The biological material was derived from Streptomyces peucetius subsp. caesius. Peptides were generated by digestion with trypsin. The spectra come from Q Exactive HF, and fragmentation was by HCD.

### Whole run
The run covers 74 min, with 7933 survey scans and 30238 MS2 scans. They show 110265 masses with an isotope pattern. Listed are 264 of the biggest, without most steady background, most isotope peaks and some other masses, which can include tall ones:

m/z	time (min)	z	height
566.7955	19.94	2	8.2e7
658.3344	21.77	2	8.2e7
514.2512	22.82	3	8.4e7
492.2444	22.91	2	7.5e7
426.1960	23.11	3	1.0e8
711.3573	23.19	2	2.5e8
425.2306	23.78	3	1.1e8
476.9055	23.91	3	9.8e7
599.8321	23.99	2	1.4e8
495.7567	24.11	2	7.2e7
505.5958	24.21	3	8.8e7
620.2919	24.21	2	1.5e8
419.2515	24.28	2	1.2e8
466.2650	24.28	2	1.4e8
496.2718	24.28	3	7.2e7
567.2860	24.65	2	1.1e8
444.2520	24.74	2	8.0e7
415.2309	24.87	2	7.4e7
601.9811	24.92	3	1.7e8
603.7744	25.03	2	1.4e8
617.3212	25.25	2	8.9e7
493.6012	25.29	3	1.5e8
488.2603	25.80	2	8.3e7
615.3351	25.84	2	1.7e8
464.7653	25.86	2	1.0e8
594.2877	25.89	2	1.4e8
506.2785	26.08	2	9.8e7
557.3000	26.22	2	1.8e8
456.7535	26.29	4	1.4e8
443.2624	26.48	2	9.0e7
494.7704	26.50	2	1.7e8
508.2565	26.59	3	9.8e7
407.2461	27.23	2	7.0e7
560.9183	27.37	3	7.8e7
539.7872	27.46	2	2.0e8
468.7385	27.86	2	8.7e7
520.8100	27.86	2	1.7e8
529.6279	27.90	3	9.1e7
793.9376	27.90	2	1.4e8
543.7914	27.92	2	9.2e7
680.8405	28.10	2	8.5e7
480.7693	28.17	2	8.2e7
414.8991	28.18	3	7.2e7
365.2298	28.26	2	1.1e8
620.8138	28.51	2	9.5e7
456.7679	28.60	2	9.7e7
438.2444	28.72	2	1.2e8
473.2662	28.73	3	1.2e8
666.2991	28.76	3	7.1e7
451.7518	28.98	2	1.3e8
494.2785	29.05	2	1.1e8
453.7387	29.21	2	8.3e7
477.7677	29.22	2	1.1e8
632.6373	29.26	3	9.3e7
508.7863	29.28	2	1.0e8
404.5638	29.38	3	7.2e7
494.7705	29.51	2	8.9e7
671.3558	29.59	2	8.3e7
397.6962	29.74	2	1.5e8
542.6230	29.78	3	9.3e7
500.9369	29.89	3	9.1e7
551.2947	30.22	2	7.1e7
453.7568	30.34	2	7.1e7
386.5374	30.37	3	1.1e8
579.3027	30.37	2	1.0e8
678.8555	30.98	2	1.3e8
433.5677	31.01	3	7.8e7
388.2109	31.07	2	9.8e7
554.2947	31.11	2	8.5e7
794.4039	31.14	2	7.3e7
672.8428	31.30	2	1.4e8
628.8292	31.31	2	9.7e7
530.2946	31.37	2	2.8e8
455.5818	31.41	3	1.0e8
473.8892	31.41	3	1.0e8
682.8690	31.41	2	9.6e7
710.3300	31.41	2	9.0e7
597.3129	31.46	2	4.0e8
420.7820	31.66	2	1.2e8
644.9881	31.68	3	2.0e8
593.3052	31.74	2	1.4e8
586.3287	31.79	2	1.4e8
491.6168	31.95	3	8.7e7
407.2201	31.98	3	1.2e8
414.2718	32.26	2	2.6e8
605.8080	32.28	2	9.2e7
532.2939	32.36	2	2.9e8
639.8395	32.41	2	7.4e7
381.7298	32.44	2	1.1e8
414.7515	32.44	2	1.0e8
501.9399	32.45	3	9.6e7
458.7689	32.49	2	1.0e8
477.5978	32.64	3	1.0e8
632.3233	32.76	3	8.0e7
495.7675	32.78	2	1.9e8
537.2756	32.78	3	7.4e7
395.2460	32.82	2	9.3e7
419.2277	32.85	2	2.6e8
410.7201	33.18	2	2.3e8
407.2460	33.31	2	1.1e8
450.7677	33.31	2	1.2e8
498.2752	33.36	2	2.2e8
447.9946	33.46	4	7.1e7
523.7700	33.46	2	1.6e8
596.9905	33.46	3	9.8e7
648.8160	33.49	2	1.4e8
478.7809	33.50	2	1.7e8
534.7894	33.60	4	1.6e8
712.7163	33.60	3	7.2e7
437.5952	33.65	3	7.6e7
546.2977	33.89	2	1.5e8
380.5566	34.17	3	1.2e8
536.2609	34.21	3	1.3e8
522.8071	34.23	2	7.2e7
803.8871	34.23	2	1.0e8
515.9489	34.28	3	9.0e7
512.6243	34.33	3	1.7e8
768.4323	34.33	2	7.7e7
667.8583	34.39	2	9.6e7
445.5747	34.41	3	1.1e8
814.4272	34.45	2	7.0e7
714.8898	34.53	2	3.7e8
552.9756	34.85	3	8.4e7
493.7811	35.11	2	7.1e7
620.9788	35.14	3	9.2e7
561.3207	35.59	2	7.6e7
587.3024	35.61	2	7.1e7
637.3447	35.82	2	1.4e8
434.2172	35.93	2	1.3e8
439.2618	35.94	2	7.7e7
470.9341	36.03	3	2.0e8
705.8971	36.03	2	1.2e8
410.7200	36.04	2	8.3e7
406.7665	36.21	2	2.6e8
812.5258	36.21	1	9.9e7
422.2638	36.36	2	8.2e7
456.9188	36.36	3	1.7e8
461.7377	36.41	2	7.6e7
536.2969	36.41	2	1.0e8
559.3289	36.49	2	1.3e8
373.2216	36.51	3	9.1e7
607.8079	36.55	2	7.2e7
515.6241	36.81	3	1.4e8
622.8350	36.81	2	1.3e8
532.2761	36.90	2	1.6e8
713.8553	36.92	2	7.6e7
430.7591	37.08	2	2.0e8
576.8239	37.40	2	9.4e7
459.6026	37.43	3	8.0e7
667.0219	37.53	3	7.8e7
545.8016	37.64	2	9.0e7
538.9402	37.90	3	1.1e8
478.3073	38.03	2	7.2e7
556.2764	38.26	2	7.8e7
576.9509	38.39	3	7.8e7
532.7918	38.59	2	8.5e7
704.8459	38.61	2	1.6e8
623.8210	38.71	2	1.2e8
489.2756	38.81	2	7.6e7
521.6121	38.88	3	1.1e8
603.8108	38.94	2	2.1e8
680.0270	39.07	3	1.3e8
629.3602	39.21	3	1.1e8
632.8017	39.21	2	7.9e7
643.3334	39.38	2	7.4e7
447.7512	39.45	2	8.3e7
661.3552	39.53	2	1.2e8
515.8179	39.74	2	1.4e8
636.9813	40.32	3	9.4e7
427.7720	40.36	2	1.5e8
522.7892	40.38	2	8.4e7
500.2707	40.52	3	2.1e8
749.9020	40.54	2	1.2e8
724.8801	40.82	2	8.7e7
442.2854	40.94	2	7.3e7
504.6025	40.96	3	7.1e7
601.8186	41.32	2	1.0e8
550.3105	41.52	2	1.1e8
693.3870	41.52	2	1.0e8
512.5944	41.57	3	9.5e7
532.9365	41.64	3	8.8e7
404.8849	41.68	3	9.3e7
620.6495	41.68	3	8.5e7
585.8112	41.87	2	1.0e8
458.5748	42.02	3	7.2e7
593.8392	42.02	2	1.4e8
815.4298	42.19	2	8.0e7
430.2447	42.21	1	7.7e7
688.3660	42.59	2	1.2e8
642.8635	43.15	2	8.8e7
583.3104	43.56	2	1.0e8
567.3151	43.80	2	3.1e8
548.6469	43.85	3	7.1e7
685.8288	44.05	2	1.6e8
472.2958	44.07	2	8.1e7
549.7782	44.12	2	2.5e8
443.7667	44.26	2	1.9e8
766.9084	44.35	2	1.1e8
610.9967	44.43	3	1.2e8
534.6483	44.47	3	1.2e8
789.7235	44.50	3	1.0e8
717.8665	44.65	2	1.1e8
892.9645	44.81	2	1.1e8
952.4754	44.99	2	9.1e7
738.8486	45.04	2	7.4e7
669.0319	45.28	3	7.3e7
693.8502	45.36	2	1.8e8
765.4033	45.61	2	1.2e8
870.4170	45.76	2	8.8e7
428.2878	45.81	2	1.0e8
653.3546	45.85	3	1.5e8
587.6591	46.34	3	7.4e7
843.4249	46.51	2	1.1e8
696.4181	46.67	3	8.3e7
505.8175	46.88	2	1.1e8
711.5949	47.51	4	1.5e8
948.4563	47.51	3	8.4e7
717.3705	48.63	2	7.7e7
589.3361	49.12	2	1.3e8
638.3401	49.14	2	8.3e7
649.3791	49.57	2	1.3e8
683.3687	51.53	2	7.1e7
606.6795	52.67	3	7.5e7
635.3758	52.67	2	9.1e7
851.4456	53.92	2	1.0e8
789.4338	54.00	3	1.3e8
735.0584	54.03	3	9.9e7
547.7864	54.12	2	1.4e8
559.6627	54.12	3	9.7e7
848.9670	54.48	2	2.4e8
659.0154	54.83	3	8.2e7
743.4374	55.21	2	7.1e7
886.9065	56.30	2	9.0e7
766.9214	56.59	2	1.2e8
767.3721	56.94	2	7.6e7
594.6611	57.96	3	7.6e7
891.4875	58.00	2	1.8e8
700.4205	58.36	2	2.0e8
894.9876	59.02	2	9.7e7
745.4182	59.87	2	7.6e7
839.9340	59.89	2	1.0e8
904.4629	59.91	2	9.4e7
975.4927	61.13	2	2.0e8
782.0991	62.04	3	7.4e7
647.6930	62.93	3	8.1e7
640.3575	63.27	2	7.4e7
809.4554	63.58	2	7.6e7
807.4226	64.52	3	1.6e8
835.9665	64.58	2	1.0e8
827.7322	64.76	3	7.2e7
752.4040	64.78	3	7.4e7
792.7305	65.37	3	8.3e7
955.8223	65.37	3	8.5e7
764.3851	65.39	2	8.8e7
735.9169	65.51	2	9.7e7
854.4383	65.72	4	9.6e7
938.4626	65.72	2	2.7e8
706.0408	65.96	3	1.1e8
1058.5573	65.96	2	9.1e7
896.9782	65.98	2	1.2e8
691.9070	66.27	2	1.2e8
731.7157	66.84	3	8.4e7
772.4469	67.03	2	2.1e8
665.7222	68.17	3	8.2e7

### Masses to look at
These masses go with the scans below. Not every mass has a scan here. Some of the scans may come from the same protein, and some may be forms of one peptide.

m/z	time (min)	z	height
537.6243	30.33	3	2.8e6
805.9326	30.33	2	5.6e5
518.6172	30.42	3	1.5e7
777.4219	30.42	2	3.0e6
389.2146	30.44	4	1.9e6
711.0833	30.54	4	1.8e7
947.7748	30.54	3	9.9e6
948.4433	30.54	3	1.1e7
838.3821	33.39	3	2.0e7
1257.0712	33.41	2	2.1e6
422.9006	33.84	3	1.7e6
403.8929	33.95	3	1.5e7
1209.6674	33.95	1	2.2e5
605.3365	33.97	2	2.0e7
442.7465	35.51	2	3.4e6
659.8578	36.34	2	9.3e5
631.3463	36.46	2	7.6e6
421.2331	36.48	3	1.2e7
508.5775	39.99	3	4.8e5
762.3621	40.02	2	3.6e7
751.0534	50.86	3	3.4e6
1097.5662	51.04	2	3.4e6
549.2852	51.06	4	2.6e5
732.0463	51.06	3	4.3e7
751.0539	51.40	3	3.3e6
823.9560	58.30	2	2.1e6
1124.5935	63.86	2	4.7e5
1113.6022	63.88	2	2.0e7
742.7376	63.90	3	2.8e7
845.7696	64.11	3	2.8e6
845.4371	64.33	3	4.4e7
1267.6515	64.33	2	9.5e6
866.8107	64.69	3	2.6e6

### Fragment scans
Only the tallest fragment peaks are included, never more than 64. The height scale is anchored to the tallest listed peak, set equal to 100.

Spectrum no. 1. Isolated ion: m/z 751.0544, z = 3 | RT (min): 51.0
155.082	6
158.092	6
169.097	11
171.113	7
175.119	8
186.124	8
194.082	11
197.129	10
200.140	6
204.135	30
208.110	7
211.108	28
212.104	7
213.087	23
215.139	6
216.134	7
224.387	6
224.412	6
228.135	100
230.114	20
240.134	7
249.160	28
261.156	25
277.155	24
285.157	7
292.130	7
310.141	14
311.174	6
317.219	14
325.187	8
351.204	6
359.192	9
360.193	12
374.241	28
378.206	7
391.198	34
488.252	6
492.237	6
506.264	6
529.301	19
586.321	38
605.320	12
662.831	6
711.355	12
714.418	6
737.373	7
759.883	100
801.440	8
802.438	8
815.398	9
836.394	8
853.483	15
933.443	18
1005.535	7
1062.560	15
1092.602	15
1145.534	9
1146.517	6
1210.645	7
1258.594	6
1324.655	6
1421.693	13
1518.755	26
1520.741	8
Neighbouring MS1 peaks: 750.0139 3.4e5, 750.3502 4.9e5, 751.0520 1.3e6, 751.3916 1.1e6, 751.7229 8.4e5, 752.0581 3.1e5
What each peak is: y1 +K(+57.02) = 204.14 | y2 +G = 261.16 | y3 +L = 374.24 | y5 +PD = 586.32 | y6 +K = 714.42 | y7 +S = 801.44 | y9 +GF = 1005.54 | y10 +G = 1062.56 | y12 +DF = 1324.66 | y12 2+ = 662.83 | y13 2+ +P = 711.36 | y14 +P = 1518.76 | y14 2+ = 759.88 | b2 +VQ = 228.14 | b3 +Y = 391.20 | y1-H2O = 186.12 | y15-NH3 2+ = 815.40 | b2-NH3 = 211.11 | a2 = 200.14 | internal LG = 171.11 | internal LT-H2O = 197.13 | internal TQ-H2O = 212.10 | internal PD = 213.09 | internal LT = 215.14 | internal SK = 216.13 | internal TQ = 230.11 | internal YL-CO = 249.16 | internal YL = 277.16 | internal QY = 292.13 | internal PPD = 310.14 | internal YLT-H2O = 360.19 | internal YLT = 378.21 | internal QYLT = 506.26
Top hit: VQYLTQPPDFGGFSKPDLGK(+57.02)
Conf.: 0.65
Other contenders: VQYLTQPPDFGGFSK(+57.02)PDLGK [0.05]
The site of the modification is ambiguous.
Source protein: BMP family ABC transporter substrate-binding protein (OGH68_22815, A0ABY6IAH3), if the peptide is right

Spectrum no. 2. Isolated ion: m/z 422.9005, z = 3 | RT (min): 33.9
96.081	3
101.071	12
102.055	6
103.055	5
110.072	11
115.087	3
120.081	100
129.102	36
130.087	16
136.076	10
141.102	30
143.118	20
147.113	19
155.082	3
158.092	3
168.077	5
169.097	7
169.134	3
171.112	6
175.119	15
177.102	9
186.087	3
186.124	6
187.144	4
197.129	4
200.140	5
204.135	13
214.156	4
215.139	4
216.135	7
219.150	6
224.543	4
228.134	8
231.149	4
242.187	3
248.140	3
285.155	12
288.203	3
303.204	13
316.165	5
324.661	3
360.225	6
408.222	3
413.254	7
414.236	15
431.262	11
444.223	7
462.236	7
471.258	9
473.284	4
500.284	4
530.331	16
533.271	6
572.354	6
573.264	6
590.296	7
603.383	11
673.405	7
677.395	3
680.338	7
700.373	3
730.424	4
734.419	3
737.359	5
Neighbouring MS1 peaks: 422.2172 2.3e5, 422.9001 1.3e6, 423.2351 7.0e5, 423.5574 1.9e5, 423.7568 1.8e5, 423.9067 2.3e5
What each peak is: y1 +K = 147.11 | y3 +GV = 303.20 | y4 +Q = 431.26 | y4 2+ = 216.14 | y5 +V = 530.33 | y6 +F = 677.40 | y7 +G = 734.42 | b1 +(+57.02)-K = 186.12 | b3 +FE = 462.24 | b4 +A = 533.27 | b5 +G = 590.30 | b6 +F = 737.36 | y1-H2O = 129.10 | y1-NH3 = 130.09 | y4-H2O = 413.25 | y4-NH3 = 414.24 | b2-NH3 = 316.17 | b2-H2O 2+ = 158.09 | b3-H2O = 444.22 | b5-NH3 = 573.26 | internal QG = 186.09 | internal VQ-CO = 200.14 | internal VQ = 228.13 | internal VQG = 285.16 | imm Q = 101.07 | imm E = 102.06 | imm F = 120.08
Top hit: (+57.02)-KFEAGFVQGVK
Conf.: 0.60
Other contenders: K(+57.02)FEAGFVQGVK [0.15]
The site of the modification is ambiguous.
Source protein: BMP family ABC transporter substrate-binding protein (OGH68_22815, A0ABY6IAH3), if the peptide is right

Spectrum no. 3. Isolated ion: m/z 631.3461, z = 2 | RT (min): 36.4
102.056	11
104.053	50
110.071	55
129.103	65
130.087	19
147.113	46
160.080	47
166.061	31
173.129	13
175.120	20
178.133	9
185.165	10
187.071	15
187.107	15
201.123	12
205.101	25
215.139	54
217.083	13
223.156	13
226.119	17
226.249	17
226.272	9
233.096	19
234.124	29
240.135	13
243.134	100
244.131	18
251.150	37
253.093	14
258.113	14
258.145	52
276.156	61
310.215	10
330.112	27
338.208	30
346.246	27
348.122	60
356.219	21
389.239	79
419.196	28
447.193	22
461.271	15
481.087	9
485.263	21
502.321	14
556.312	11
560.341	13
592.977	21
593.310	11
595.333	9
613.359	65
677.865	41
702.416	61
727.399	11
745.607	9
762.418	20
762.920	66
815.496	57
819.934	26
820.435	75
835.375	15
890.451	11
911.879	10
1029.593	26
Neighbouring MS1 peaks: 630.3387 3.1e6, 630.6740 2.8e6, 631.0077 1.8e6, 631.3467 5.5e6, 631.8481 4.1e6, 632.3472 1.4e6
What each peak is: y1 +K = 147.11 | y3 +KA = 346.25 | y4 +D = 461.27 | y5 +V = 560.34 | y7 +AA = 702.42 | y8 +I = 815.50 | y10 +DV = 1029.59 | b2 +MT = 233.10 | b3 +D = 348.12 | b4 +V = 447.19 | y1-H2O = 129.10 | y1-NH3 = 130.09 | y2-NH3 = 201.12 | b3-H2O = 330.11 | a2 = 205.10 | a4 = 419.20 | imm M = 104.05
Top hit: MTDVIAAVDKAK
Conf.: 0.99
Other contenders: none found
Source protein: BMP family ABC transporter substrate-binding protein (OGH68_22815, A0ABY6IAH3)

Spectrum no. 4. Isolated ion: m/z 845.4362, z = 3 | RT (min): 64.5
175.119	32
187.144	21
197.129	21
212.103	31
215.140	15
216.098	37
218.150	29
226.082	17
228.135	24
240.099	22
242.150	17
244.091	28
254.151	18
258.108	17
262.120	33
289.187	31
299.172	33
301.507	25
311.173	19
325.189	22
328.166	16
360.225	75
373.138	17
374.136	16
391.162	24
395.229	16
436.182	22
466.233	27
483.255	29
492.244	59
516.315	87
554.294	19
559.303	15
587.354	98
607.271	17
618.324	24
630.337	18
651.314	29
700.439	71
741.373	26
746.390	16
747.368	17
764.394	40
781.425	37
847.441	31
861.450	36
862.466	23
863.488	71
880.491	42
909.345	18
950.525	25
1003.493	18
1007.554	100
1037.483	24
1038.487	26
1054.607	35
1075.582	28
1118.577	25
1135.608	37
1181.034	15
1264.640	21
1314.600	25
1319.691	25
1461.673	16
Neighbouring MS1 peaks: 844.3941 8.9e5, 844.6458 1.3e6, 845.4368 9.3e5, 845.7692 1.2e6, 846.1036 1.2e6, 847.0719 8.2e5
What each peak is: y2 +AK = 218.15 | y3 +A = 289.19 | y4 +A = 360.23 | y6 +GV = 516.32 | y7 +A = 587.35 | y8 +L = 700.44 | y9 +Y = 863.49 | y10 +S = 950.53 | y11 +G = 1007.55 | y12 +Q = 1135.61 | y13 +E = 1264.64 | b5 = 483.26 | b6 +A = 554.29 | b8 +NL = 781.43 | b9 +V = 880.49 | y12-NH3 = 1118.58 | y12-H2O 2+ = 559.30 | b5-NH3 = 466.23 | b7-NH3 = 651.31 | b8-NH3 = 764.39 | b9-H2O = 862.47 | a3 = 228.14 | internal PN = 212.10 | internal NE-CO = 216.10 | internal NE-H2O = 226.08 | internal EQ-H2O = 240.10 | internal LAG = 242.15 | internal NE = 244.09 | internal EQ = 258.11 | internal FN = 262.12 | internal NIA = 299.17 | internal PNI = 325.19 | internal NEE = 373.14 | internal FNE = 391.16 | internal QGSY = 436.18
Top hit: TGPNIANLVFNEEQGSYLAGVAAAK
Conf.: 0.99
Other contenders: none found
Source protein: BMP family ABC transporter substrate-binding protein (OGH68_22815, A0ABY6IAH3)

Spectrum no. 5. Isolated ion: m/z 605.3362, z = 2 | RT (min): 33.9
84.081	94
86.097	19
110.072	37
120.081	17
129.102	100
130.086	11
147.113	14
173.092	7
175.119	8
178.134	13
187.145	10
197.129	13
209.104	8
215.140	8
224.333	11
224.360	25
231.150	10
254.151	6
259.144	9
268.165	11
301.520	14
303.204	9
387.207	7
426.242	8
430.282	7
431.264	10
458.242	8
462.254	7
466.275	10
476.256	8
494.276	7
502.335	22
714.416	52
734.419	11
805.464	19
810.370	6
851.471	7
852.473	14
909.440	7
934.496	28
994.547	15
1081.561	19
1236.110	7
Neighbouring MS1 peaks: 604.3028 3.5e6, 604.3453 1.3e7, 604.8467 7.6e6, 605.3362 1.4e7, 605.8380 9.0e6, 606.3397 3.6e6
What each peak is: y1 +K = 147.11 | y3 +GV = 303.20 | y4 +Q = 431.26 | y7 +GFV = 734.42 | y8 +A = 805.46 | y9 +E = 934.50 | y10 +F = 1081.56 | b4 = 476.26 | y1-H2O = 129.10 | y1-NH3 = 130.09 | b2-NH3 = 259.14 | b3-H2O = 387.21 | b4-H2O = 458.24 | imm K-NH3 = 84.08 | imm F = 120.08
Top hit: KFEAGFVQGVK
Conf.: 0.99
Other contenders: none found
Source protein: BMP family ABC transporter substrate-binding protein (OGH68_22815, A0ABY6IAH3)

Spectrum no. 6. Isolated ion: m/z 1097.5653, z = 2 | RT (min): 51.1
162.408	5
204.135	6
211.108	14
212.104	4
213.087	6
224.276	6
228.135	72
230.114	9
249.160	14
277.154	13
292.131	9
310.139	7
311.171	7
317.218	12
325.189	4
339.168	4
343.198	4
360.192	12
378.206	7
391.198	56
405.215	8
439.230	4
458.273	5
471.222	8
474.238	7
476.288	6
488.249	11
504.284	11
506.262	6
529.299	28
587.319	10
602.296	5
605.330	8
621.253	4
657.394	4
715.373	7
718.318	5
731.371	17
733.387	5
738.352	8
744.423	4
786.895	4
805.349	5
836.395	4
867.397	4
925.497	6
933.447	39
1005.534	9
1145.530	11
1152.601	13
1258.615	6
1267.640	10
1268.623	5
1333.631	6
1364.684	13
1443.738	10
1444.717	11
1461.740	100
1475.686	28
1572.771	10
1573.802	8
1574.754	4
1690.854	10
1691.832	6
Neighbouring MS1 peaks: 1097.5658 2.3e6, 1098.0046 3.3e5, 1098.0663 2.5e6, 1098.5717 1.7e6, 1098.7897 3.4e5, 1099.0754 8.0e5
What each peak is: y2 +GK = 204.14 | y3 +L = 317.22 | y5 +PD = 529.30 | y6 +K = 657.39 | y7 +S = 744.42 | y10 +GGF = 1005.53 | y11 +F = 1152.60 | y12 +D = 1267.64 | y13 +P = 1364.68 | y14 +P = 1461.74 | y14 2+ = 731.37 | y16 +TQ = 1690.85 | b2 +VQ = 228.14 | b3 +Y = 391.20 | b4 +L = 504.28 | b5 +T = 605.33 | b6 +Q = 733.39 | y14-H2O = 1443.74 | y14-NH3 = 1444.72 | y15-NH3 = 1572.77 | y15-NH3 2+ = 786.90 | b2-NH3 = 211.11 | b5-H2O = 587.32 | b6-H2O = 715.37 | a4 = 476.29 | internal TQ-H2O = 212.10 | internal PD = 213.09 | internal TQ = 230.11 | internal YL-CO = 249.16 | internal YL = 277.15 | internal QY = 292.13 | internal PPD = 310.14 | internal LTQ-H2O = 325.19 | internal LTQ = 343.20 | internal QYL = 405.22 | internal QYLT = 506.26
Top hit: VQYLTQPPDFGGFSKPDLGK
Conf.: 0.99
Other contenders: none found
Source protein: BMP family ABC transporter substrate-binding protein (OGH68_22815, A0ABY6IAH3)
Probably co-isolated: GGEVDYVPPAEVDYMDVSPR (2+), giving y4 = 458.27 | b6 = 621.25 | y13 = 1475.69 | y14 = 1574.75

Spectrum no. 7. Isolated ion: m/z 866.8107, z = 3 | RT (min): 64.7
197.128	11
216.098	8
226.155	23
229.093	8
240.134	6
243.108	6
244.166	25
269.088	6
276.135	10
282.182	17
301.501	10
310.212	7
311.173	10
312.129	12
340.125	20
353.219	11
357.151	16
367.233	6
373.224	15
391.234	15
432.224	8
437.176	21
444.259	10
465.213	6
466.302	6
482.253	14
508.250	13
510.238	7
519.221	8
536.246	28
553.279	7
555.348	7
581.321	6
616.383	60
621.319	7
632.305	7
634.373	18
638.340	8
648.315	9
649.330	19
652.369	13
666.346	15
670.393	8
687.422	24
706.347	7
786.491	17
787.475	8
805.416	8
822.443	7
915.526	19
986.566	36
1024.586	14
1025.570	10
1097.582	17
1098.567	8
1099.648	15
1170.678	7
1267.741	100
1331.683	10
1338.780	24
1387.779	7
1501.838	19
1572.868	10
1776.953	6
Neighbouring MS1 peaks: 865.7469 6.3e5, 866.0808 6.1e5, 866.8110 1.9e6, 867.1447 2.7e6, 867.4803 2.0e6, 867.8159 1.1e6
What each peak is: y2 +PK = 244.17 | y3 +F = 391.23 | y5 +PK = 616.38 | y6 +A = 687.42 | y7 +V = 786.49 | y8 +E = 915.53 | y9 +A = 986.57 | y10 +I = 1099.65 | y11 +A = 1170.68 | y12 +P = 1267.74 | y12 2+ = 634.37 | y13 +A = 1338.78 | y14 +Y = 1501.84 | y15 +A = 1572.87 | y17 +GF = 1776.95 | b3 +AGN = 243.11 | b4 +N = 357.15 | b6 +PV = 553.28 | b7 +I = 666.35 | b9 +GV = 822.44 | b12 +GFA = 1097.58 | b14 +YA = 1331.68 | y2-H2O = 226.16 | y3-H2O = 373.22 | y6-NH3 = 670.39 | b4-NH3 = 340.13 | b5-NH3 = 437.18 | b6-NH3 = 536.25 | b7-NH3 = 649.33 | b8-NH3 = 706.35 | b9-NH3 = 805.42 | internal PV = 197.13 | internal NN = 229.09 | internal APA = 240.13 | internal GFA = 276.14 | internal PAI = 282.18 | internal PVI = 310.21 | internal NPV = 311.17 | internal APAI = 353.22 | internal PVIG = 367.23 | internal APKF = 444.26 | internal PVIGV = 466.30
Top hit: AGNNPVIGVGFAYAPAIAEVAPKFPK
Conf.: 0.99
Other contenders: none found
Source protein: BMP family ABC transporter substrate-binding protein (OGH68_22815, A0ABY6IAH3)

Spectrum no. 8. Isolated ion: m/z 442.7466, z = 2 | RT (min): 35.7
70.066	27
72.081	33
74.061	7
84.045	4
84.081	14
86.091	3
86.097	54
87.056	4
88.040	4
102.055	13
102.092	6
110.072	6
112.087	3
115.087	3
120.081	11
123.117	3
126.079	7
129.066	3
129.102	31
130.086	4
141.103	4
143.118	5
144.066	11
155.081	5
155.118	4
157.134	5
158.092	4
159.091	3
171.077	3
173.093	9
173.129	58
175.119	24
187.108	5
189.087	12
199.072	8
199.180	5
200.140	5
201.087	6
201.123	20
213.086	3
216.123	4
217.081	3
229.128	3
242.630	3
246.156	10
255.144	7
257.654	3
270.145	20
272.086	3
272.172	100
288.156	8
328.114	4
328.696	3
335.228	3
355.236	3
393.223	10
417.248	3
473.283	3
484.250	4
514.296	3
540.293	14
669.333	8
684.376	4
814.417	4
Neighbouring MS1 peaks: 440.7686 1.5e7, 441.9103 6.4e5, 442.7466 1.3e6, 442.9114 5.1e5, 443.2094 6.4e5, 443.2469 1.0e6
What each peak is: y1 +R = 175.12 | y2 +P = 272.17 | y4 +PD = 484.25 | y4 2+ = 242.63 | b2 +SL = 201.12 | b3 +S = 288.16 | y1-NH3 = 158.09 | y2-NH3 = 255.14 | b3-H2O = 270.15 | a2 = 173.13 | internal PD = 213.09 | imm P = 70.07 | imm L/I = 86.10 | imm D = 88.04 | imm R-NH3 = 112.09
Top hit: SLSIPDPR
Conf.: 0.99
Other contenders: none found

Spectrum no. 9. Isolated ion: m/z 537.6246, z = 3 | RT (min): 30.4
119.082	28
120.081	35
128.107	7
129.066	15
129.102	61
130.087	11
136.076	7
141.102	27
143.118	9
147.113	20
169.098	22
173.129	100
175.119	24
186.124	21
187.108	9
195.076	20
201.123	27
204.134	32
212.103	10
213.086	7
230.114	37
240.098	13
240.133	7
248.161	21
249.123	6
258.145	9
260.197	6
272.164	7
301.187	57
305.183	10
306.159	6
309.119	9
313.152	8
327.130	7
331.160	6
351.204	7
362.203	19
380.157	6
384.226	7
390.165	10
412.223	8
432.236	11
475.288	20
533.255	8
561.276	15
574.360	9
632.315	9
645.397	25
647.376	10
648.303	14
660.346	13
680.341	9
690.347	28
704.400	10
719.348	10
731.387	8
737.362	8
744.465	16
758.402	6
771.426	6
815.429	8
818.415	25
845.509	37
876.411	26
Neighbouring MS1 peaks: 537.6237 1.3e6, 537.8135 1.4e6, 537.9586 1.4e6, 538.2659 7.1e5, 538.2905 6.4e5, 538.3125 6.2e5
What each peak is: y1 +K = 147.11 | y2 +T = 248.16 | y6 = 647.38 | b6 = 737.36 | y1-H2O = 129.10 | y1-NH3 = 130.09 | y7-NH3 = 758.40 | b6-H2O = 719.35 | b7-H2O = 818.42 | imm F = 120.08
Top hit: K(+57.02)FEAGFVQGVKDTK
Conf.: 0.30
Other contenders: (+57.02)-KFEAGFVQGVKDTK [0.10]
The site of the modification is ambiguous.
Source protein: BMP family ABC transporter substrate-binding protein (OGH68_22815, A0ABY6IAH3), if the peptide is right

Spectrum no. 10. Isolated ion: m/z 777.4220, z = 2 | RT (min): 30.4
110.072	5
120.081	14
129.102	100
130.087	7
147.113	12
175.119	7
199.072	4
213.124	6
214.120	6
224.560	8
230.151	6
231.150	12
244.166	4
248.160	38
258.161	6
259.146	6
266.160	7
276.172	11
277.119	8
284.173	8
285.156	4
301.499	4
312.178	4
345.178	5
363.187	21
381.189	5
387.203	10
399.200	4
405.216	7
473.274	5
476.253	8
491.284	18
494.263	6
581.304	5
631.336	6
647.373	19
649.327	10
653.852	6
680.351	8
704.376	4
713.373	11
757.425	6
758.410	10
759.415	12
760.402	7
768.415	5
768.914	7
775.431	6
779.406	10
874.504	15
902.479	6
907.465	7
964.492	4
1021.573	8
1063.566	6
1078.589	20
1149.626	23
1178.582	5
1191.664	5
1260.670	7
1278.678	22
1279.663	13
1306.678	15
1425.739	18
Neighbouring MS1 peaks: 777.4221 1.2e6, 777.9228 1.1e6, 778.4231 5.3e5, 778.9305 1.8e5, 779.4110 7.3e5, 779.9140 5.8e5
Against scan 5, the neutral mass is about 344.17 Da heavier. The peaks in common include scan 5's b4 and y1. Shifted by that mass: that scan's y3 to 647.37 (y6 here), y4 to 775.43 (y7 here), y7 to 1078.59 (y10 here), y8 to 1149.63 (y11 here), y9 to 1278.68 (y12 here).
What each peak is: y1 +K = 147.11 | y2 +T = 248.16 | y3 +D = 363.19 | y4 +K = 491.28 | y6 +GV = 647.37 | y7 +Q = 775.43 | y8 +V = 874.50 | y9 +F = 1021.57 | y10 +G = 1078.59 | y11 +A = 1149.63 | y12 +E = 1278.68 | y13 +F = 1425.74 | y13 2+ = 713.37 | b2 +KF = 276.17 | b3 +E = 405.22 | b4 +A = 476.25 | b6 +GF = 680.35 | b7 +V = 779.41 | b8 +Q = 907.47 | b9 +G = 964.49 | b10 +V = 1063.57 | b11 +K = 1191.66 | b12 +D = 1306.68 | b12 2+ = 653.85 | b13 2+ +T = 704.38 | y1-H2O = 129.10 | y1-NH3 = 130.09 | y2-H2O = 230.15 | y3-H2O = 345.18 | y4-H2O = 473.27 | y7-H2O = 757.43 | y7-NH3 = 758.41 | y12-H2O = 1260.67 | y12-NH3 2+ = 631.34 | b2-H2O = 258.16 | b2-NH3 = 259.15 | b3-H2O = 387.20 | precursor-H2O 2+ = 768.42 | precursor-NH3 2+ = 768.91 | internal FE = 277.12 | internal VQG = 285.16 | imm F = 120.08
Top hit: KFEAGFVQGVKDTK
Conf.: 0.99
Other contenders: none found
Source protein: BMP family ABC transporter substrate-binding protein (OGH68_22815, A0ABY6IAH3)

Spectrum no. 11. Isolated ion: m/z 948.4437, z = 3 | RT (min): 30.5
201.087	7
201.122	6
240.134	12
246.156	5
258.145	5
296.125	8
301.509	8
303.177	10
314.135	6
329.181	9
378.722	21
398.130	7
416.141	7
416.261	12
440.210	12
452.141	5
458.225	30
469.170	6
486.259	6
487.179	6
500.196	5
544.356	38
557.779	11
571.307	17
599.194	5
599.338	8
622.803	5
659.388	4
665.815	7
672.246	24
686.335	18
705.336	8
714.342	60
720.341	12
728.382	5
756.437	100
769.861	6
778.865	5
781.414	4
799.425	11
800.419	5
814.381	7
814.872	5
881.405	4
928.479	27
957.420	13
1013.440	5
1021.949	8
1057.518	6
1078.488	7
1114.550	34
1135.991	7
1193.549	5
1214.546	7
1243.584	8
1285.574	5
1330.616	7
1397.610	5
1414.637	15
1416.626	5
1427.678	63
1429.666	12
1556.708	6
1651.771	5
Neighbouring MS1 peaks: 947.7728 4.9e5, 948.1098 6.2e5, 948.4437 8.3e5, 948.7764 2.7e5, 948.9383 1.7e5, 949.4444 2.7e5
What each peak is: y2 +QR = 303.18 | y3 +I = 416.26 | y4 +K = 544.36 | y5 +D = 659.39 | y6 +P = 756.44 | y6 2+ = 378.72 | y9 +EGD = 1057.52 | y10 +G = 1114.55 | y10 2+ = 557.78 | y11 +E = 1243.58 | y12 +S = 1330.62 | y12 2+ = 665.82 | y13 +P = 1427.68 | y13 2+ = 714.34 | y14 +E = 1556.71 | y14 2+ = 778.87 | y15 2+ +A = 814.38 | y19 2+ = 1021.95 | y20 2+ +I = 1078.49 | y21 2+ +D = 1135.99 | b2 +AE = 201.09 | b3 +K = 329.18 | b4 +E = 458.23 | b5 +L = 571.31 | b6 +D = 686.34 | b7 +I = 799.43 | b11 = 1214.55 | b13 +AE = 1414.64 | b18 2+ = 957.42 | y13-H2O 2+ = 705.34 | y14-H2O 2+ = 769.86 | y19-NH3 2+ = 1013.44 | b4-H2O = 440.21 | b7-H2O = 781.41 | b13-NH3 = 1397.61 | internal EK-H2O = 240.13 | internal EK = 258.15 | internal EPS-H2O = 296.13 | internal EPS = 314.14 | internal EGND = 416.14 | internal KELD = 486.26 | internal PSEGE = 500.20
Top hit: AEKELDIEGNDAEPSEGEGDPDKIQR as its M+2 isotope
Conf.: 0.99
Other contenders: none found
Source protein: BMP family ABC transporter substrate-binding protein (OGH68_22815, A0ABY6IAH3)

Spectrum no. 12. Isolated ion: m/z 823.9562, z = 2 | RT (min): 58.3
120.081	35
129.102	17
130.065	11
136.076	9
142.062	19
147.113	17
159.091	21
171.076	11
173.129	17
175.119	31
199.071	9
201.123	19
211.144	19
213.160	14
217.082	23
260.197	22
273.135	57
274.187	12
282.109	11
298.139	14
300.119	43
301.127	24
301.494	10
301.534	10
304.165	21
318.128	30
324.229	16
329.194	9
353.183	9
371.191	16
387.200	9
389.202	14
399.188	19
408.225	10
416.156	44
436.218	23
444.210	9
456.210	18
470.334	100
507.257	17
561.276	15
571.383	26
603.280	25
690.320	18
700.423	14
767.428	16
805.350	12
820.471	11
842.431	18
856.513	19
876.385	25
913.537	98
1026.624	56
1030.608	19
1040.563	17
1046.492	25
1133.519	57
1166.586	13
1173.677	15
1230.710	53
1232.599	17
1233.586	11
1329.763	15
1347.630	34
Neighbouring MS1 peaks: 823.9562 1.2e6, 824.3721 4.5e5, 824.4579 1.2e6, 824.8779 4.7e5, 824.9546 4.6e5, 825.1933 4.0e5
What each peak is: y1 +K = 147.11 | y2 +I = 260.20 | y4 +PL = 470.33 | y5 +T = 571.38 | y6 +E = 700.42 | y8 +GV = 856.51 | y9 +G = 913.54 | y10 +I = 1026.62 | y11 +F = 1173.68 | y12 +G = 1230.71 | y13 +V = 1329.76 | b2 +TD = 217.08 | b3 +T = 318.13 | y1-H2O = 129.10 | b2-H2O = 199.07 | b3-H2O = 300.12 | b4-H2O = 399.19 | b5-H2O = 456.21 | b6-H2O = 603.28 | internal TV-CO = 173.13 | internal TV = 201.12 | internal PL = 211.14 | internal VGF = 304.17 | internal PLI = 324.23 | imm F = 120.08
Top hit: TDTVGFIGGVETPLIK
Conf.: 0.99
Other contenders: none found
Source protein: BMP family ABC transporter substrate-binding protein (OGH68_22815, A0ABY6IAH3)

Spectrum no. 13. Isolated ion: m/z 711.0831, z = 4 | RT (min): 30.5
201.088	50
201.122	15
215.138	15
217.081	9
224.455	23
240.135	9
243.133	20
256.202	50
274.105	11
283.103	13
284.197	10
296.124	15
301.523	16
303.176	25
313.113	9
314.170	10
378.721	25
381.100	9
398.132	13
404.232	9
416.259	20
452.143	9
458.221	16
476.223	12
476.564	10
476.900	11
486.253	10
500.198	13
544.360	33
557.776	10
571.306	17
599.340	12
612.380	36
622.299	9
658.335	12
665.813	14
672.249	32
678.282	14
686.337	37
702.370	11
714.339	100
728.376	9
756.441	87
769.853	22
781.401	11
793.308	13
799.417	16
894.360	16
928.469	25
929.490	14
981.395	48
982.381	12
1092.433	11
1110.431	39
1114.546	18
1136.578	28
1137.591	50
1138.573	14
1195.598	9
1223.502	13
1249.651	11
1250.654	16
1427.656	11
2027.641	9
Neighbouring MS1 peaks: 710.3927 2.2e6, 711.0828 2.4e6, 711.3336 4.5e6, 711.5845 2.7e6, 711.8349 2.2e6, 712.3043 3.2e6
What each peak is: y2 +QR = 303.18 | y3 +I = 416.26 | y4 +K = 544.36 | y6 +PD = 756.44 | y6 2+ = 378.72 | y10 = 1114.55 | y10 2+ = 557.78 | y11 2+ +E = 622.30 | y12 2+ +S = 665.81 | y13 +P = 1427.66 | y13 2+ = 714.34 | y13 3+ = 476.56 | b2 +AE = 201.09 | b4 +KE = 458.22 | b5 +L = 571.31 | b6 +D = 686.34 | b7 +I = 799.42 | b8 +E = 928.47 | y14-H2O 2+ = 769.85 | b7-H2O = 781.40 | a6 = 658.34 | internal EL-CO = 215.14 | internal SE = 217.08 | internal EL = 243.13 | internal SEG = 274.11 | internal KELD = 486.25 | internal PSEGE = 500.20 | y13 3+ iso1 = 476.90
Top hit: AEKELDIEGNDAEPSEGEGDPDKIQR
Conf.: 0.99
Other contenders: none found
Source protein: BMP family ABC transporter substrate-binding protein (OGH68_22815, A0ABY6IAH3)

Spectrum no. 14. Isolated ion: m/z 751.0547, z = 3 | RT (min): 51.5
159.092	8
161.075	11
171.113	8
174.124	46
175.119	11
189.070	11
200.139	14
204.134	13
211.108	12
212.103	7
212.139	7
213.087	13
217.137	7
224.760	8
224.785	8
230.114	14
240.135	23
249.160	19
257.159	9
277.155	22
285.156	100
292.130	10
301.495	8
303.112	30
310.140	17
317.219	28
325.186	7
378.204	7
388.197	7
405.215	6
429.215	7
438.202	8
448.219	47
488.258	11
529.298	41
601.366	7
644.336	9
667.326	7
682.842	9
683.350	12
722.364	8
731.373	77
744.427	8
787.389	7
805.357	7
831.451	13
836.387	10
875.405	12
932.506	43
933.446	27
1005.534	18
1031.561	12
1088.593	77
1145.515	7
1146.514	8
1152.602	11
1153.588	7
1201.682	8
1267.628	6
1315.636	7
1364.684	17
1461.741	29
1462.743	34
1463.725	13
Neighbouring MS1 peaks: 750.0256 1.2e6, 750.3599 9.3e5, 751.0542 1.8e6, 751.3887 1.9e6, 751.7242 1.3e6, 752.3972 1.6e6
Against scan 6, this peptide measures about 57.03 Da heavier. Recurring here: scan 6's y5, y7, y10, y11, y12, y13, y14 and y14 2+. Moved by the same mass: scan 6's b2 to 285.16, b3 to 448.22.
What each peak is: y2 +GK = 204.13 | y3 +L = 317.22 | y5 +PD = 529.30 | y7 +SK = 744.43 | y10 +GGF = 1005.53 | y11 +F = 1152.60 | y12 +D = 1267.63 | y13 +P = 1364.68 | y13 2+ = 682.84 | y14 +P = 1461.74 | y14 2+ = 731.37 | b2 +(+57.02)-VQ = 285.16 | b3 +Y = 448.22 | y14-H2O 2+ = 722.36 | b5-H2O = 644.34 | a2 = 257.16 | internal GFS = 292.13 | internal PPD = 310.14 | internal YLT = 378.20 | internal QYL = 405.22 | y13 2+ iso1 = 683.35 | y14 iso1 = 1462.74
Top hit: (+57.02)-VQYLTQPPDFGGFSKPDLGK
Conf.: 0.70
Other contenders: none found
Source protein: BMP family ABC transporter substrate-binding protein (OGH68_22815, A0ABY6IAH3), if the peptide is right

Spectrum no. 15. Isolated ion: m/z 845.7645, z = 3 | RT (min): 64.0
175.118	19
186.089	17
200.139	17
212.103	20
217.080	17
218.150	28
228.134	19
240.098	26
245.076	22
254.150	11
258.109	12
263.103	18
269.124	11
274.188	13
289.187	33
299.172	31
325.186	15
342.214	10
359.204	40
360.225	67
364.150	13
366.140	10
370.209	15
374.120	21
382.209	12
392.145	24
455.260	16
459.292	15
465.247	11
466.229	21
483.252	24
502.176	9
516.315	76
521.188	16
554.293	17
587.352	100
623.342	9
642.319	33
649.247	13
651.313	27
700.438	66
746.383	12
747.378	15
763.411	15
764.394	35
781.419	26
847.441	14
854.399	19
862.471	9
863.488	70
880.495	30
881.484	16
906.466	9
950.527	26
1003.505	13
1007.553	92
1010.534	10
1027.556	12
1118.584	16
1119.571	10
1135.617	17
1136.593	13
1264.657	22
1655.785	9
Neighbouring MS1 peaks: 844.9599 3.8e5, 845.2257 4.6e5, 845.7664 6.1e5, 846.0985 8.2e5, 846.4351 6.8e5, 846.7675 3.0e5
Relative to scan 4, the neutral mass is about 0.98 Da heavier. Recurring here: scan 4's y6, y7, y8, y9, y10, y11, y12 and y13.
What each peak is: y2 +AK = 218.15 | y3 +A = 289.19 | y4 +A = 360.23 | y5 +V = 459.29 | y6 +G = 516.32 | y7 +A = 587.35 | y8 +L = 700.44 | y9 +Y = 863.49 | y10 +S = 950.53 | y11 +G = 1007.55 | y12 +Q = 1135.62 | y13 +E = 1264.66 | y16 +FN(+0.98)E = 1655.79 | b5 = 483.25 | b6 +A = 554.29 | b8 +NL = 781.42 | b9 +V = 880.50 | b10 +F = 1027.56 | y2-H2O = 200.14 | y4-H2O = 342.21 | y12-NH3 = 1118.58 | b5-H2O = 465.25 | b5-NH3 = 466.23 | b7-NH3 = 651.31 | b8-H2O = 763.41 | b8-NH3 = 764.39 | b9-H2O = 862.47 | b10-NH3 = 1010.53 | a3 = 228.13 | a5 = 455.26 | internal AN = 186.09 | internal PN = 212.10 | internal N(+0.98)E-CO = 217.08 | internal EQ-H2O = 240.10 | internal N(+0.98)E = 245.08 | internal EQ = 258.11 | internal FN(+0.98) = 263.10 | internal GPN = 269.12 | internal NIA = 299.17 | internal PNI = 325.19 | internal N(+0.98)EE = 374.12 | internal GPNI = 382.21 | internal FN(+0.98)E = 392.15 | internal N(+0.98)EEQ = 502.18 | internal FN(+0.98)EE = 521.19
Top hit: TGPNIANLVFN(+0.98)EEQGSYLAGVAAAK
Conf.: 0.70
Other contenders: TGPNIANLVFNEEQ(+0.98)GSYLAGVAAAK [0.15]
Source protein: BMP family ABC transporter substrate-binding protein (OGH68_22815, A0ABY6IAH3)

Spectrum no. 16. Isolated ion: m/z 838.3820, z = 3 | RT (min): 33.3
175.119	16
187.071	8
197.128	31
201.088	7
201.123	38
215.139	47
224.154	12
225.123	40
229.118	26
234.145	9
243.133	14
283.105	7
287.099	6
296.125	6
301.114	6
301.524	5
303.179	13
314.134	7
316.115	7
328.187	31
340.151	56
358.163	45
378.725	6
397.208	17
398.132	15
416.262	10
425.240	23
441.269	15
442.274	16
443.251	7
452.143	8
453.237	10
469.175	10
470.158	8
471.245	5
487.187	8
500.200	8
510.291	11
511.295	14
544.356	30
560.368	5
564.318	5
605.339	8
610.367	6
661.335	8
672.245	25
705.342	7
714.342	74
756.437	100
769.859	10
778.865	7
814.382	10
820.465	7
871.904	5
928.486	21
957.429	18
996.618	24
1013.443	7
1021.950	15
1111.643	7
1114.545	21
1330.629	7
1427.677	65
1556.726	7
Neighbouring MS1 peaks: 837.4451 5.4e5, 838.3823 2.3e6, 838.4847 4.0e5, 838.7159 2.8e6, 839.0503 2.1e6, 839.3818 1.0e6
Compared with scan 13, the neutral mass is about 328.18 Da lighter. Shared peaks include that scan's y2, y3, y4, y6, y6 2+, y10, y13 and y13 2+. Shifted by that mass: scan 13's b5 to 243.13 (b2 here), b6 to 358.16 (b3 here), b7 to 471.25 (b4 here).
What each peak is: y1 +R = 175.12 | y2 +Q = 303.18 | y3 +I = 416.26 | y4 +K = 544.36 | y6 +PD = 756.44 | y6 2+ = 378.73 | y8 +GD = 928.49 | y10 +GE = 1114.55 | y12 +SE = 1330.63 | y13 +P = 1427.68 | y13 2+ = 714.34 | y14 +E = 1556.73 | y14 2+ = 778.87 | y15 2+ +A = 814.38 | y16 2+ +D = 871.90 | y19 2+ +EGN = 1021.95 | b2 +EL = 243.13 | b3 +D = 358.16 | b4 +I = 471.25 | b9 = 957.43 | y13-H2O 2+ = 705.34 | y14-H2O 2+ = 769.86 | y19-NH3 2+ = 1013.44 | b2-H2O = 225.12 | b3-H2O = 340.15 | b4-H2O = 453.24 | a2 = 215.14 | a4 = 443.25 | internal EG = 187.07 | internal AE = 201.09 | internal LD-CO = 201.12 | internal LD = 229.12 | internal EGN-H2O = 283.11 | internal GND = 287.10 | internal EPS-H2O = 296.13 | internal EGN = 301.11 | internal EPS = 314.13 | internal DAE = 316.12 | internal PSEGE = 500.20
Top hit: ELDIEGNDAEPSEGEGDPDKIQR
Conf.: 0.99
Other contenders: none found
Source protein: BMP family ABC transporter substrate-binding protein (OGH68_22815, A0ABY6IAH3)

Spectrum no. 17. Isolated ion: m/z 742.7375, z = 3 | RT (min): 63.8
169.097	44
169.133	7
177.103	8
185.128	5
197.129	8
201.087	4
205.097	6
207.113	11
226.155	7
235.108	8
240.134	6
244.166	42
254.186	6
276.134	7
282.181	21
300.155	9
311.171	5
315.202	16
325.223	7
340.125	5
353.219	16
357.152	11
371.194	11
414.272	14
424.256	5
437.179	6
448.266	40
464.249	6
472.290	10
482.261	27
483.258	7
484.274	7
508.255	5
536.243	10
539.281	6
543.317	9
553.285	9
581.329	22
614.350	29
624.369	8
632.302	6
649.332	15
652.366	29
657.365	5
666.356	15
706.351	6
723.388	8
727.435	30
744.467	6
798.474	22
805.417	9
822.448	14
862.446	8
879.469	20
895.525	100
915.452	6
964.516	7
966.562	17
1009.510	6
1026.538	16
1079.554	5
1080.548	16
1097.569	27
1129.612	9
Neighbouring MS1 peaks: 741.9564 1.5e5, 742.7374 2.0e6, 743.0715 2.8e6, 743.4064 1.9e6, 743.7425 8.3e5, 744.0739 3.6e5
Compared with scan 7, this peptide measures about 372.22 Da lighter. Recurring here: scan 7's b4, b7, b9, b12 and y2. Moved by the same mass: scan 7's y6 to 315.20 (y3 here), y7 to 414.27 (y4 here), y8 to 543.32 (y5 here), y9 to 614.35 (y6 here), y10 to 727.44 (y7 here).
What each peak is: y2 +PK = 244.17 | y3 +A = 315.20 | y4 +V = 414.27 | y5 +E = 543.32 | y6 +A = 614.35 | y7 +I = 727.44 | y8 +A = 798.47 | y9 +P = 895.53 | y9 2+ = 448.27 | y10 +A = 966.56 | b4 = 357.15 | b7 +PVI = 666.36 | b9 +GV = 822.45 | b10 +G = 879.47 | b11 +F = 1026.54 | b12 +A = 1097.57 | y2-H2O = 226.16 | b4-NH3 = 340.13 | b5-NH3 = 437.18 | b6-NH3 = 536.24 | b7-NH3 = 649.33 | b8-NH3 = 706.35 | b9-NH3 = 805.42 | b10-NH3 = 862.45 | b11-NH3 = 1009.51 | b12-H2O = 1079.55 | b12-NH3 = 1080.55 | internal AP = 169.10 | internal PV-CO = 169.13 | internal GF-CO = 177.10 | internal AI = 185.13 | internal PV = 197.13 | internal AE = 201.09 | internal GF = 205.10 | internal AY-CO = 207.11 | internal AY = 235.11 | internal APA = 240.13 | internal GFA = 276.13 | internal PAI = 282.18 | internal AEV = 300.16 | internal NPV = 311.17 | internal APAI = 353.22 | internal AEVA = 371.19 | internal NPVI = 424.26 | internal PAIAE = 482.26 | internal PAIAEV = 581.33
Top hit: AGNNPVIGVGFAYAPAIAEVAPK
Conf.: 0.99
Other contenders: none found
Source protein: BMP family ABC transporter substrate-binding protein (OGH68_22815, A0ABY6IAH3)

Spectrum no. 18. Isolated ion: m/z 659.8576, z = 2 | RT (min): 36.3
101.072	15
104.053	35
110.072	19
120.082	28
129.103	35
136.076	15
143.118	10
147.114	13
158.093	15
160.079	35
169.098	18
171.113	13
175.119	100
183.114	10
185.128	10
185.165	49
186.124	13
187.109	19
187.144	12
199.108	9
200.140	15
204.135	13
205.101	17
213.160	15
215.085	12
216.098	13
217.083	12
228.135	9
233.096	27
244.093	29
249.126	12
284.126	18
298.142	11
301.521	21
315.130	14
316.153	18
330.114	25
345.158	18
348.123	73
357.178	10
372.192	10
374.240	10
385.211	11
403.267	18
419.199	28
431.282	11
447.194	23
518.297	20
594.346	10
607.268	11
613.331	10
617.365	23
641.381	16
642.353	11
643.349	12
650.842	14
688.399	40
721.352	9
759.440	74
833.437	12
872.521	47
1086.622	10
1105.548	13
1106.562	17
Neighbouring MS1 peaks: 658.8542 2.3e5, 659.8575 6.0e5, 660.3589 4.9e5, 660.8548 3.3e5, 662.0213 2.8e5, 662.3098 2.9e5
Compared with scan 3, this peptide measures about 57.02 Da heavier. Recurring here: that scan's b2, b3, b4 and y1. Moved by the same mass: scan 3's y3 to 403.27, y4 to 518.30, y5 to 617.37, y7 to 759.44, y8 to 872.52.
What each peak is: y1 +K = 147.11 | y3 +K(+57.02)A = 403.27 | y4 +D = 518.30 | y5 +V = 617.37 | y6 +A = 688.40 | y7 +A = 759.44 | y8 +I = 872.52 | y10 +DV = 1086.62 | y11 2+ +T = 594.35 | b2 +MT = 233.10 | b3 +D = 348.12 | b4 +V = 447.19 | y1-H2O = 129.10 | y2-H2O = 200.14 | b2-H2O = 215.09 | b3-H2O = 330.11 | a2 = 205.10 | a4 = 419.20 | internal TDV-H2O = 298.14 | internal TDV = 316.15 | internal AAVD = 357.18 | internal DK(+57.02)A = 372.19 | imm M = 104.05
Top hit: MTDVIAAVDK(+57.02)AK
Conf.: 0.55
Other contenders: MTDVIAAVDKAK(+57.02) [0.20]
The site of the modification is ambiguous.
Source protein: BMP family ABC transporter substrate-binding protein (OGH68_22815, A0ABY6IAH3), if the peptide is right

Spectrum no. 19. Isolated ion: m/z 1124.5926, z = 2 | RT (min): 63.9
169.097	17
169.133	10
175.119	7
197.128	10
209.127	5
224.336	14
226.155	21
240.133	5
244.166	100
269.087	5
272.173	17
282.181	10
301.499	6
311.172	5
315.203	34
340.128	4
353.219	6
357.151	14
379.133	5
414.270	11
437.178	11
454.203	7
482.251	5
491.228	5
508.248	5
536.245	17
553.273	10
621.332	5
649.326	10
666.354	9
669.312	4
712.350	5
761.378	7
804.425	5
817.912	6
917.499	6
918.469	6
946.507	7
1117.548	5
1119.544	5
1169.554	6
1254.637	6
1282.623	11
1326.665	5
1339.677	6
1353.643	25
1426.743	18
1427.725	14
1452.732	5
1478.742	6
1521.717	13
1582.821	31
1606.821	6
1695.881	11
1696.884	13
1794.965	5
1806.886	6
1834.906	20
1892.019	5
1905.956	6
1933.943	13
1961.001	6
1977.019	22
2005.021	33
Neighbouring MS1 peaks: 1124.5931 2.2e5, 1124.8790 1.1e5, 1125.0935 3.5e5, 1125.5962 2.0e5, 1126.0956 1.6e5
What each peak is: no assignments
Top hit: none found

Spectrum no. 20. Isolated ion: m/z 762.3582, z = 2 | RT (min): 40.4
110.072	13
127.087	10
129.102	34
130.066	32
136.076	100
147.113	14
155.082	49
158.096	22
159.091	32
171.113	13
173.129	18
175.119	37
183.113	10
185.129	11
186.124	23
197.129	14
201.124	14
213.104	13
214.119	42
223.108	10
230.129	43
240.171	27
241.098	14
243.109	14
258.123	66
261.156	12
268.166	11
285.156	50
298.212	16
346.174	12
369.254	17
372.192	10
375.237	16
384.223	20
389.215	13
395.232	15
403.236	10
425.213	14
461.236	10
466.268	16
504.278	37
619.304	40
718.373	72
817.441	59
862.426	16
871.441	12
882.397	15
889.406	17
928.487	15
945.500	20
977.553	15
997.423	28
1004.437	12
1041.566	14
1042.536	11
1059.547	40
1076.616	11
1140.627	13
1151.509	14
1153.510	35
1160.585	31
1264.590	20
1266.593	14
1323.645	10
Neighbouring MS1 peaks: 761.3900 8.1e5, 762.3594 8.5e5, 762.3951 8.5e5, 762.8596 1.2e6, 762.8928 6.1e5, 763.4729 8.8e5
What each peak is: y1 +K = 147.11 | y3 +NQ = 389.22 | y7 = 882.40 | y8 +D = 997.42 | y10 +GV = 1153.51 | y11 +I = 1266.59 | b2 +WA = 258.12 | y1-H2O = 129.10 | y3-NH3 = 372.19 | a2 = 230.13 | imm Y = 136.08 | imm W = 159.09
Top hit: WAIGVDSDQYNQK
Conf.: 0.98
Other contenders: none found
Source protein: BMP family ABC transporter substrate-binding protein (OGH68_22815, A0ABY6IAH3)
Probably co-isolated: LSYTNQVVDESLR (2+), giving y1 = 175.12 | b2 = 201.12 | y3 = 375.24 | y4 = 504.28 | y5 = 619.30 | y6 = 718.37 | y7 = 817.44 | y8 = 945.50 | y9 = 1059.55 | y10 = 1160.59 | y11 = 1323.65

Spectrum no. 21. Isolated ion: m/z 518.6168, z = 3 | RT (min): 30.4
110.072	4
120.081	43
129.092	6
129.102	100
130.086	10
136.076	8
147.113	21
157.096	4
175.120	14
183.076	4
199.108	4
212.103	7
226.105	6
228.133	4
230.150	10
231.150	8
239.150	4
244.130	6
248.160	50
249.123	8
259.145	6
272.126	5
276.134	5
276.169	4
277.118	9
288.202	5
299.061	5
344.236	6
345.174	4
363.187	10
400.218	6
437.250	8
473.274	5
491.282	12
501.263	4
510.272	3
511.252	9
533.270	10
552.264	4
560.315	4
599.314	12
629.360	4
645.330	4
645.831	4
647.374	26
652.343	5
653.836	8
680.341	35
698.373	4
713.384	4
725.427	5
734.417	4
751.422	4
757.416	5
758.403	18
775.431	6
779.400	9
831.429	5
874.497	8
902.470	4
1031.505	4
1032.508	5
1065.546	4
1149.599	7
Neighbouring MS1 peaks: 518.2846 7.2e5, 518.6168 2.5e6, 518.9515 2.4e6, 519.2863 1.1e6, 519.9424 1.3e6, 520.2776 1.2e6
Same neutral mass as scan 10, at another charge and at about the same time. Recurring here: that scan's y1, y2, y3, y4, y6, y7, y8 and y13 2+.
What each peak is: y1 +K = 147.11 | y2 +T = 248.16 | y3 +D = 363.19 | y4 +K = 491.28 | y6 +GV = 647.37 | y7 +Q = 775.43 | y8 +V = 874.50 | y13 2+ = 713.38 | b2 +KF = 276.17 | b5 +EAG = 533.27 | b6 +F = 680.34 | b7 +V = 779.40 | b12 2+ = 653.84 | y1-H2O = 129.10 | y1-NH3 = 130.09 | y2-H2O = 230.15 | y3-H2O = 345.17 | y4-H2O = 473.27 | y6-H2O = 629.36 | y7-H2O = 757.42 | y7-NH3 = 758.40 | b2-NH3 = 259.15 | b12-NH3 2+ = 645.33 | a6 = 652.34 | internal GV = 157.10 | internal VQ = 228.13 | internal KD = 244.13 | internal FE-CO = 249.12 | internal AGF = 276.13 | internal FE = 277.12 | internal GVKD = 400.22 | imm F = 120.08 | b12-NH3 2+ iso1 = 645.83
Top hit: KFEAGFVQGVKDTK
Conf.: 0.99
Other contenders: none found
Source protein: BMP family ABC transporter substrate-binding protein (OGH68_22815, A0ABY6IAH3)

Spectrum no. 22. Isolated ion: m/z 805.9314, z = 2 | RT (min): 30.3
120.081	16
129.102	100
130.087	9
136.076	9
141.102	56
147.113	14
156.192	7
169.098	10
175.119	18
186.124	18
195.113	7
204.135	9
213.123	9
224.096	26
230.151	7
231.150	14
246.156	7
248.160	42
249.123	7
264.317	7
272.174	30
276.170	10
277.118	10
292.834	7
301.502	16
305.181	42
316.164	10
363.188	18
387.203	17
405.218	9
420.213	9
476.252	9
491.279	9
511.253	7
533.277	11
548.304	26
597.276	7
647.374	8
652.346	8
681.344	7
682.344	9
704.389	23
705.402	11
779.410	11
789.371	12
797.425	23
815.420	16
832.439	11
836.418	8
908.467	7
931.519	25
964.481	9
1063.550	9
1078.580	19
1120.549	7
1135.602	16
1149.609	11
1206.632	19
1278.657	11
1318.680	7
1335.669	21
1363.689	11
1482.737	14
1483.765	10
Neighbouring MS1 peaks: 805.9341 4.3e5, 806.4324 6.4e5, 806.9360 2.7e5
Against scan 10, this peptide measures about 57.02 Da heavier. Recurring here: scan 10's b3, b4, b7, b9, b10, y1, y2 and y3. Moved by the same mass: that scan's b12 to 1363.69, y4 to 548.30, y6 to 704.39, y7 to 832.44, y8 to 931.52.
What each peak is: y1 +K = 147.11 | y2 +T = 248.16 | y3 +D = 363.19 | y4 +K(+57.02) = 548.30 | y5 +V = 647.37 | y6 +G = 704.39 | y7 +Q = 832.44 | y8 +V = 931.52 | y9 +F = 1078.58 | y10 +G = 1135.60 | y11 +A = 1206.63 | y12 +E = 1335.67 | y13 +F = 1482.74 | b2 +KF = 276.17 | b3 +E = 405.22 | b4 +A = 476.25 | b5 +G = 533.28 | b7 +FV = 779.41 | b9 +QG = 964.48 | b10 +V = 1063.55 | b12 +K(+57.02)D = 1363.69 | b12 2+ = 682.34 | y1-H2O = 129.10 | y1-NH3 = 130.09 | y2-H2O = 230.15 | y7-NH3 = 815.42 | y12-NH3 = 1318.68 | b3-H2O = 387.20 | precursor-NH3 2+ = 797.43 | internal FE-CO = 249.12 | internal FE = 277.12 | imm F = 120.08
Top hit: KFEAGFVQGVK(+57.02)DTK
Conf.: 0.70
Other contenders: none found
Source protein: BMP family ABC transporter substrate-binding protein (OGH68_22815, A0ABY6IAH3), if the peptide is right

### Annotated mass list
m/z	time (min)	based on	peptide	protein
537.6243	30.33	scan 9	K(+57.02)FEAGFVQGVKDTK (only a guess)	BMP family ABC transporter substrate-binding protein (A0ABY6IAH3), if the peptide is right
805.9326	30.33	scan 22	KFEAGFVQGVK(+57.02)DTK (uncertain)	BMP family ABC transporter substrate-binding protein (A0ABY6IAH3), if the peptide is right
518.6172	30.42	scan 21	KFEAGFVQGVKDTK	BMP family ABC transporter substrate-binding protein (A0ABY6IAH3)
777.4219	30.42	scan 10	KFEAGFVQGVKDTK	BMP family ABC transporter substrate-binding protein (A0ABY6IAH3)
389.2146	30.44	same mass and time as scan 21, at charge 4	KFEAGFVQGVKDTK	BMP family ABC transporter substrate-binding protein (A0ABY6IAH3)
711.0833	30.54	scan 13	AEKELDIEGNDAEPSEGEGDPDKIQR	BMP family ABC transporter substrate-binding protein (A0ABY6IAH3)
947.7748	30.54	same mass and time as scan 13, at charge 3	AEKELDIEGNDAEPSEGEGDPDKIQR	BMP family ABC transporter substrate-binding protein (A0ABY6IAH3)
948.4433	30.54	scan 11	AEKELDIEGNDAEPSEGEGDPDKIQR as its M+2 isotope	BMP family ABC transporter substrate-binding protein (A0ABY6IAH3)
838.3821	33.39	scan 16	ELDIEGNDAEPSEGEGDPDKIQR	BMP family ABC transporter substrate-binding protein (A0ABY6IAH3)
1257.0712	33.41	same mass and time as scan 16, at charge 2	ELDIEGNDAEPSEGEGDPDKIQR	BMP family ABC transporter substrate-binding protein (A0ABY6IAH3)
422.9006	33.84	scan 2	(+57.02)-KFEAGFVQGVK (uncertain)	BMP family ABC transporter substrate-binding protein (A0ABY6IAH3), if the peptide is right
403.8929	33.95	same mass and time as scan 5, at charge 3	KFEAGFVQGVK	BMP family ABC transporter substrate-binding protein (A0ABY6IAH3)
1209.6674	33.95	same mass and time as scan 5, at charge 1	KFEAGFVQGVK	BMP family ABC transporter substrate-binding protein (A0ABY6IAH3)
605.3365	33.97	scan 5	KFEAGFVQGVK	BMP family ABC transporter substrate-binding protein (A0ABY6IAH3)
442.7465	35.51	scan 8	SLSIPDPR	-
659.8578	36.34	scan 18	MTDVIAAVDK(+57.02)AK (uncertain)	BMP family ABC transporter substrate-binding protein (A0ABY6IAH3), if the peptide is right
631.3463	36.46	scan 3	MTDVIAAVDKAK	BMP family ABC transporter substrate-binding protein (A0ABY6IAH3)
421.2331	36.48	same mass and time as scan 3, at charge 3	MTDVIAAVDKAK	BMP family ABC transporter substrate-binding protein (A0ABY6IAH3)
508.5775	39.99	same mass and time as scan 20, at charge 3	WAIGVDSDQYNQK	BMP family ABC transporter substrate-binding protein (A0ABY6IAH3)
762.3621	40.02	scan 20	WAIGVDSDQYNQK	BMP family ABC transporter substrate-binding protein (A0ABY6IAH3)
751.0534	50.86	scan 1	VQYLTQPPDFGGFSKPDLGK(+57.02) (uncertain)	BMP family ABC transporter substrate-binding protein (A0ABY6IAH3), if the peptide is right
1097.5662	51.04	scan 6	VQYLTQPPDFGGFSKPDLGK	BMP family ABC transporter substrate-binding protein (A0ABY6IAH3)
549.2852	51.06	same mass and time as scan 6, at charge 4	VQYLTQPPDFGGFSKPDLGK	BMP family ABC transporter substrate-binding protein (A0ABY6IAH3)
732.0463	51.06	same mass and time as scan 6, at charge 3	VQYLTQPPDFGGFSKPDLGK	BMP family ABC transporter substrate-binding protein (A0ABY6IAH3)
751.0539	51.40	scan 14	(+57.02)-VQYLTQPPDFGGFSKPDLGK (uncertain)	BMP family ABC transporter substrate-binding protein (A0ABY6IAH3), if the peptide is right
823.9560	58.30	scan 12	TDTVGFIGGVETPLIK	BMP family ABC transporter substrate-binding protein (A0ABY6IAH3)
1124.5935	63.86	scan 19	unassigned	-
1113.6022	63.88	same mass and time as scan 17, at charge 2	AGNNPVIGVGFAYAPAIAEVAPK	BMP family ABC transporter substrate-binding protein (A0ABY6IAH3)
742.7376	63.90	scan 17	AGNNPVIGVGFAYAPAIAEVAPK	BMP family ABC transporter substrate-binding protein (A0ABY6IAH3)
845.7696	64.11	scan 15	TGPNIANLVFN(+0.98)EEQGSYLAGVAAAK (uncertain)	BMP family ABC transporter substrate-binding protein (A0ABY6IAH3)
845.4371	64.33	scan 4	TGPNIANLVFNEEQGSYLAGVAAAK	BMP family ABC transporter substrate-binding protein (A0ABY6IAH3)
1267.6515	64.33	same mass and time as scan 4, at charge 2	TGPNIANLVFNEEQGSYLAGVAAAK	BMP family ABC transporter substrate-binding protein (A0ABY6IAH3)
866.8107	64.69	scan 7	AGNNPVIGVGFAYAPAIAEVAPKFPK	BMP family ABC transporter substrate-binding protein (A0ABY6IAH3)

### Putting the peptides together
- Scans 3, 4, 5, 6, 7, 10, 11, 12, 13, 15, 16, 17, 20 and 21: 11 peptides of BMP family ABC transporter substrate-binding protein (OGH68_22815, A0ABY6IAH3). These scans cover residues 67-92, 99-124, 136-160, 164-193, 200-219, 254-266 and 325-336 of its 350 residues. Scans 1, 2, 9, 14, 18 and 22 may belong here too.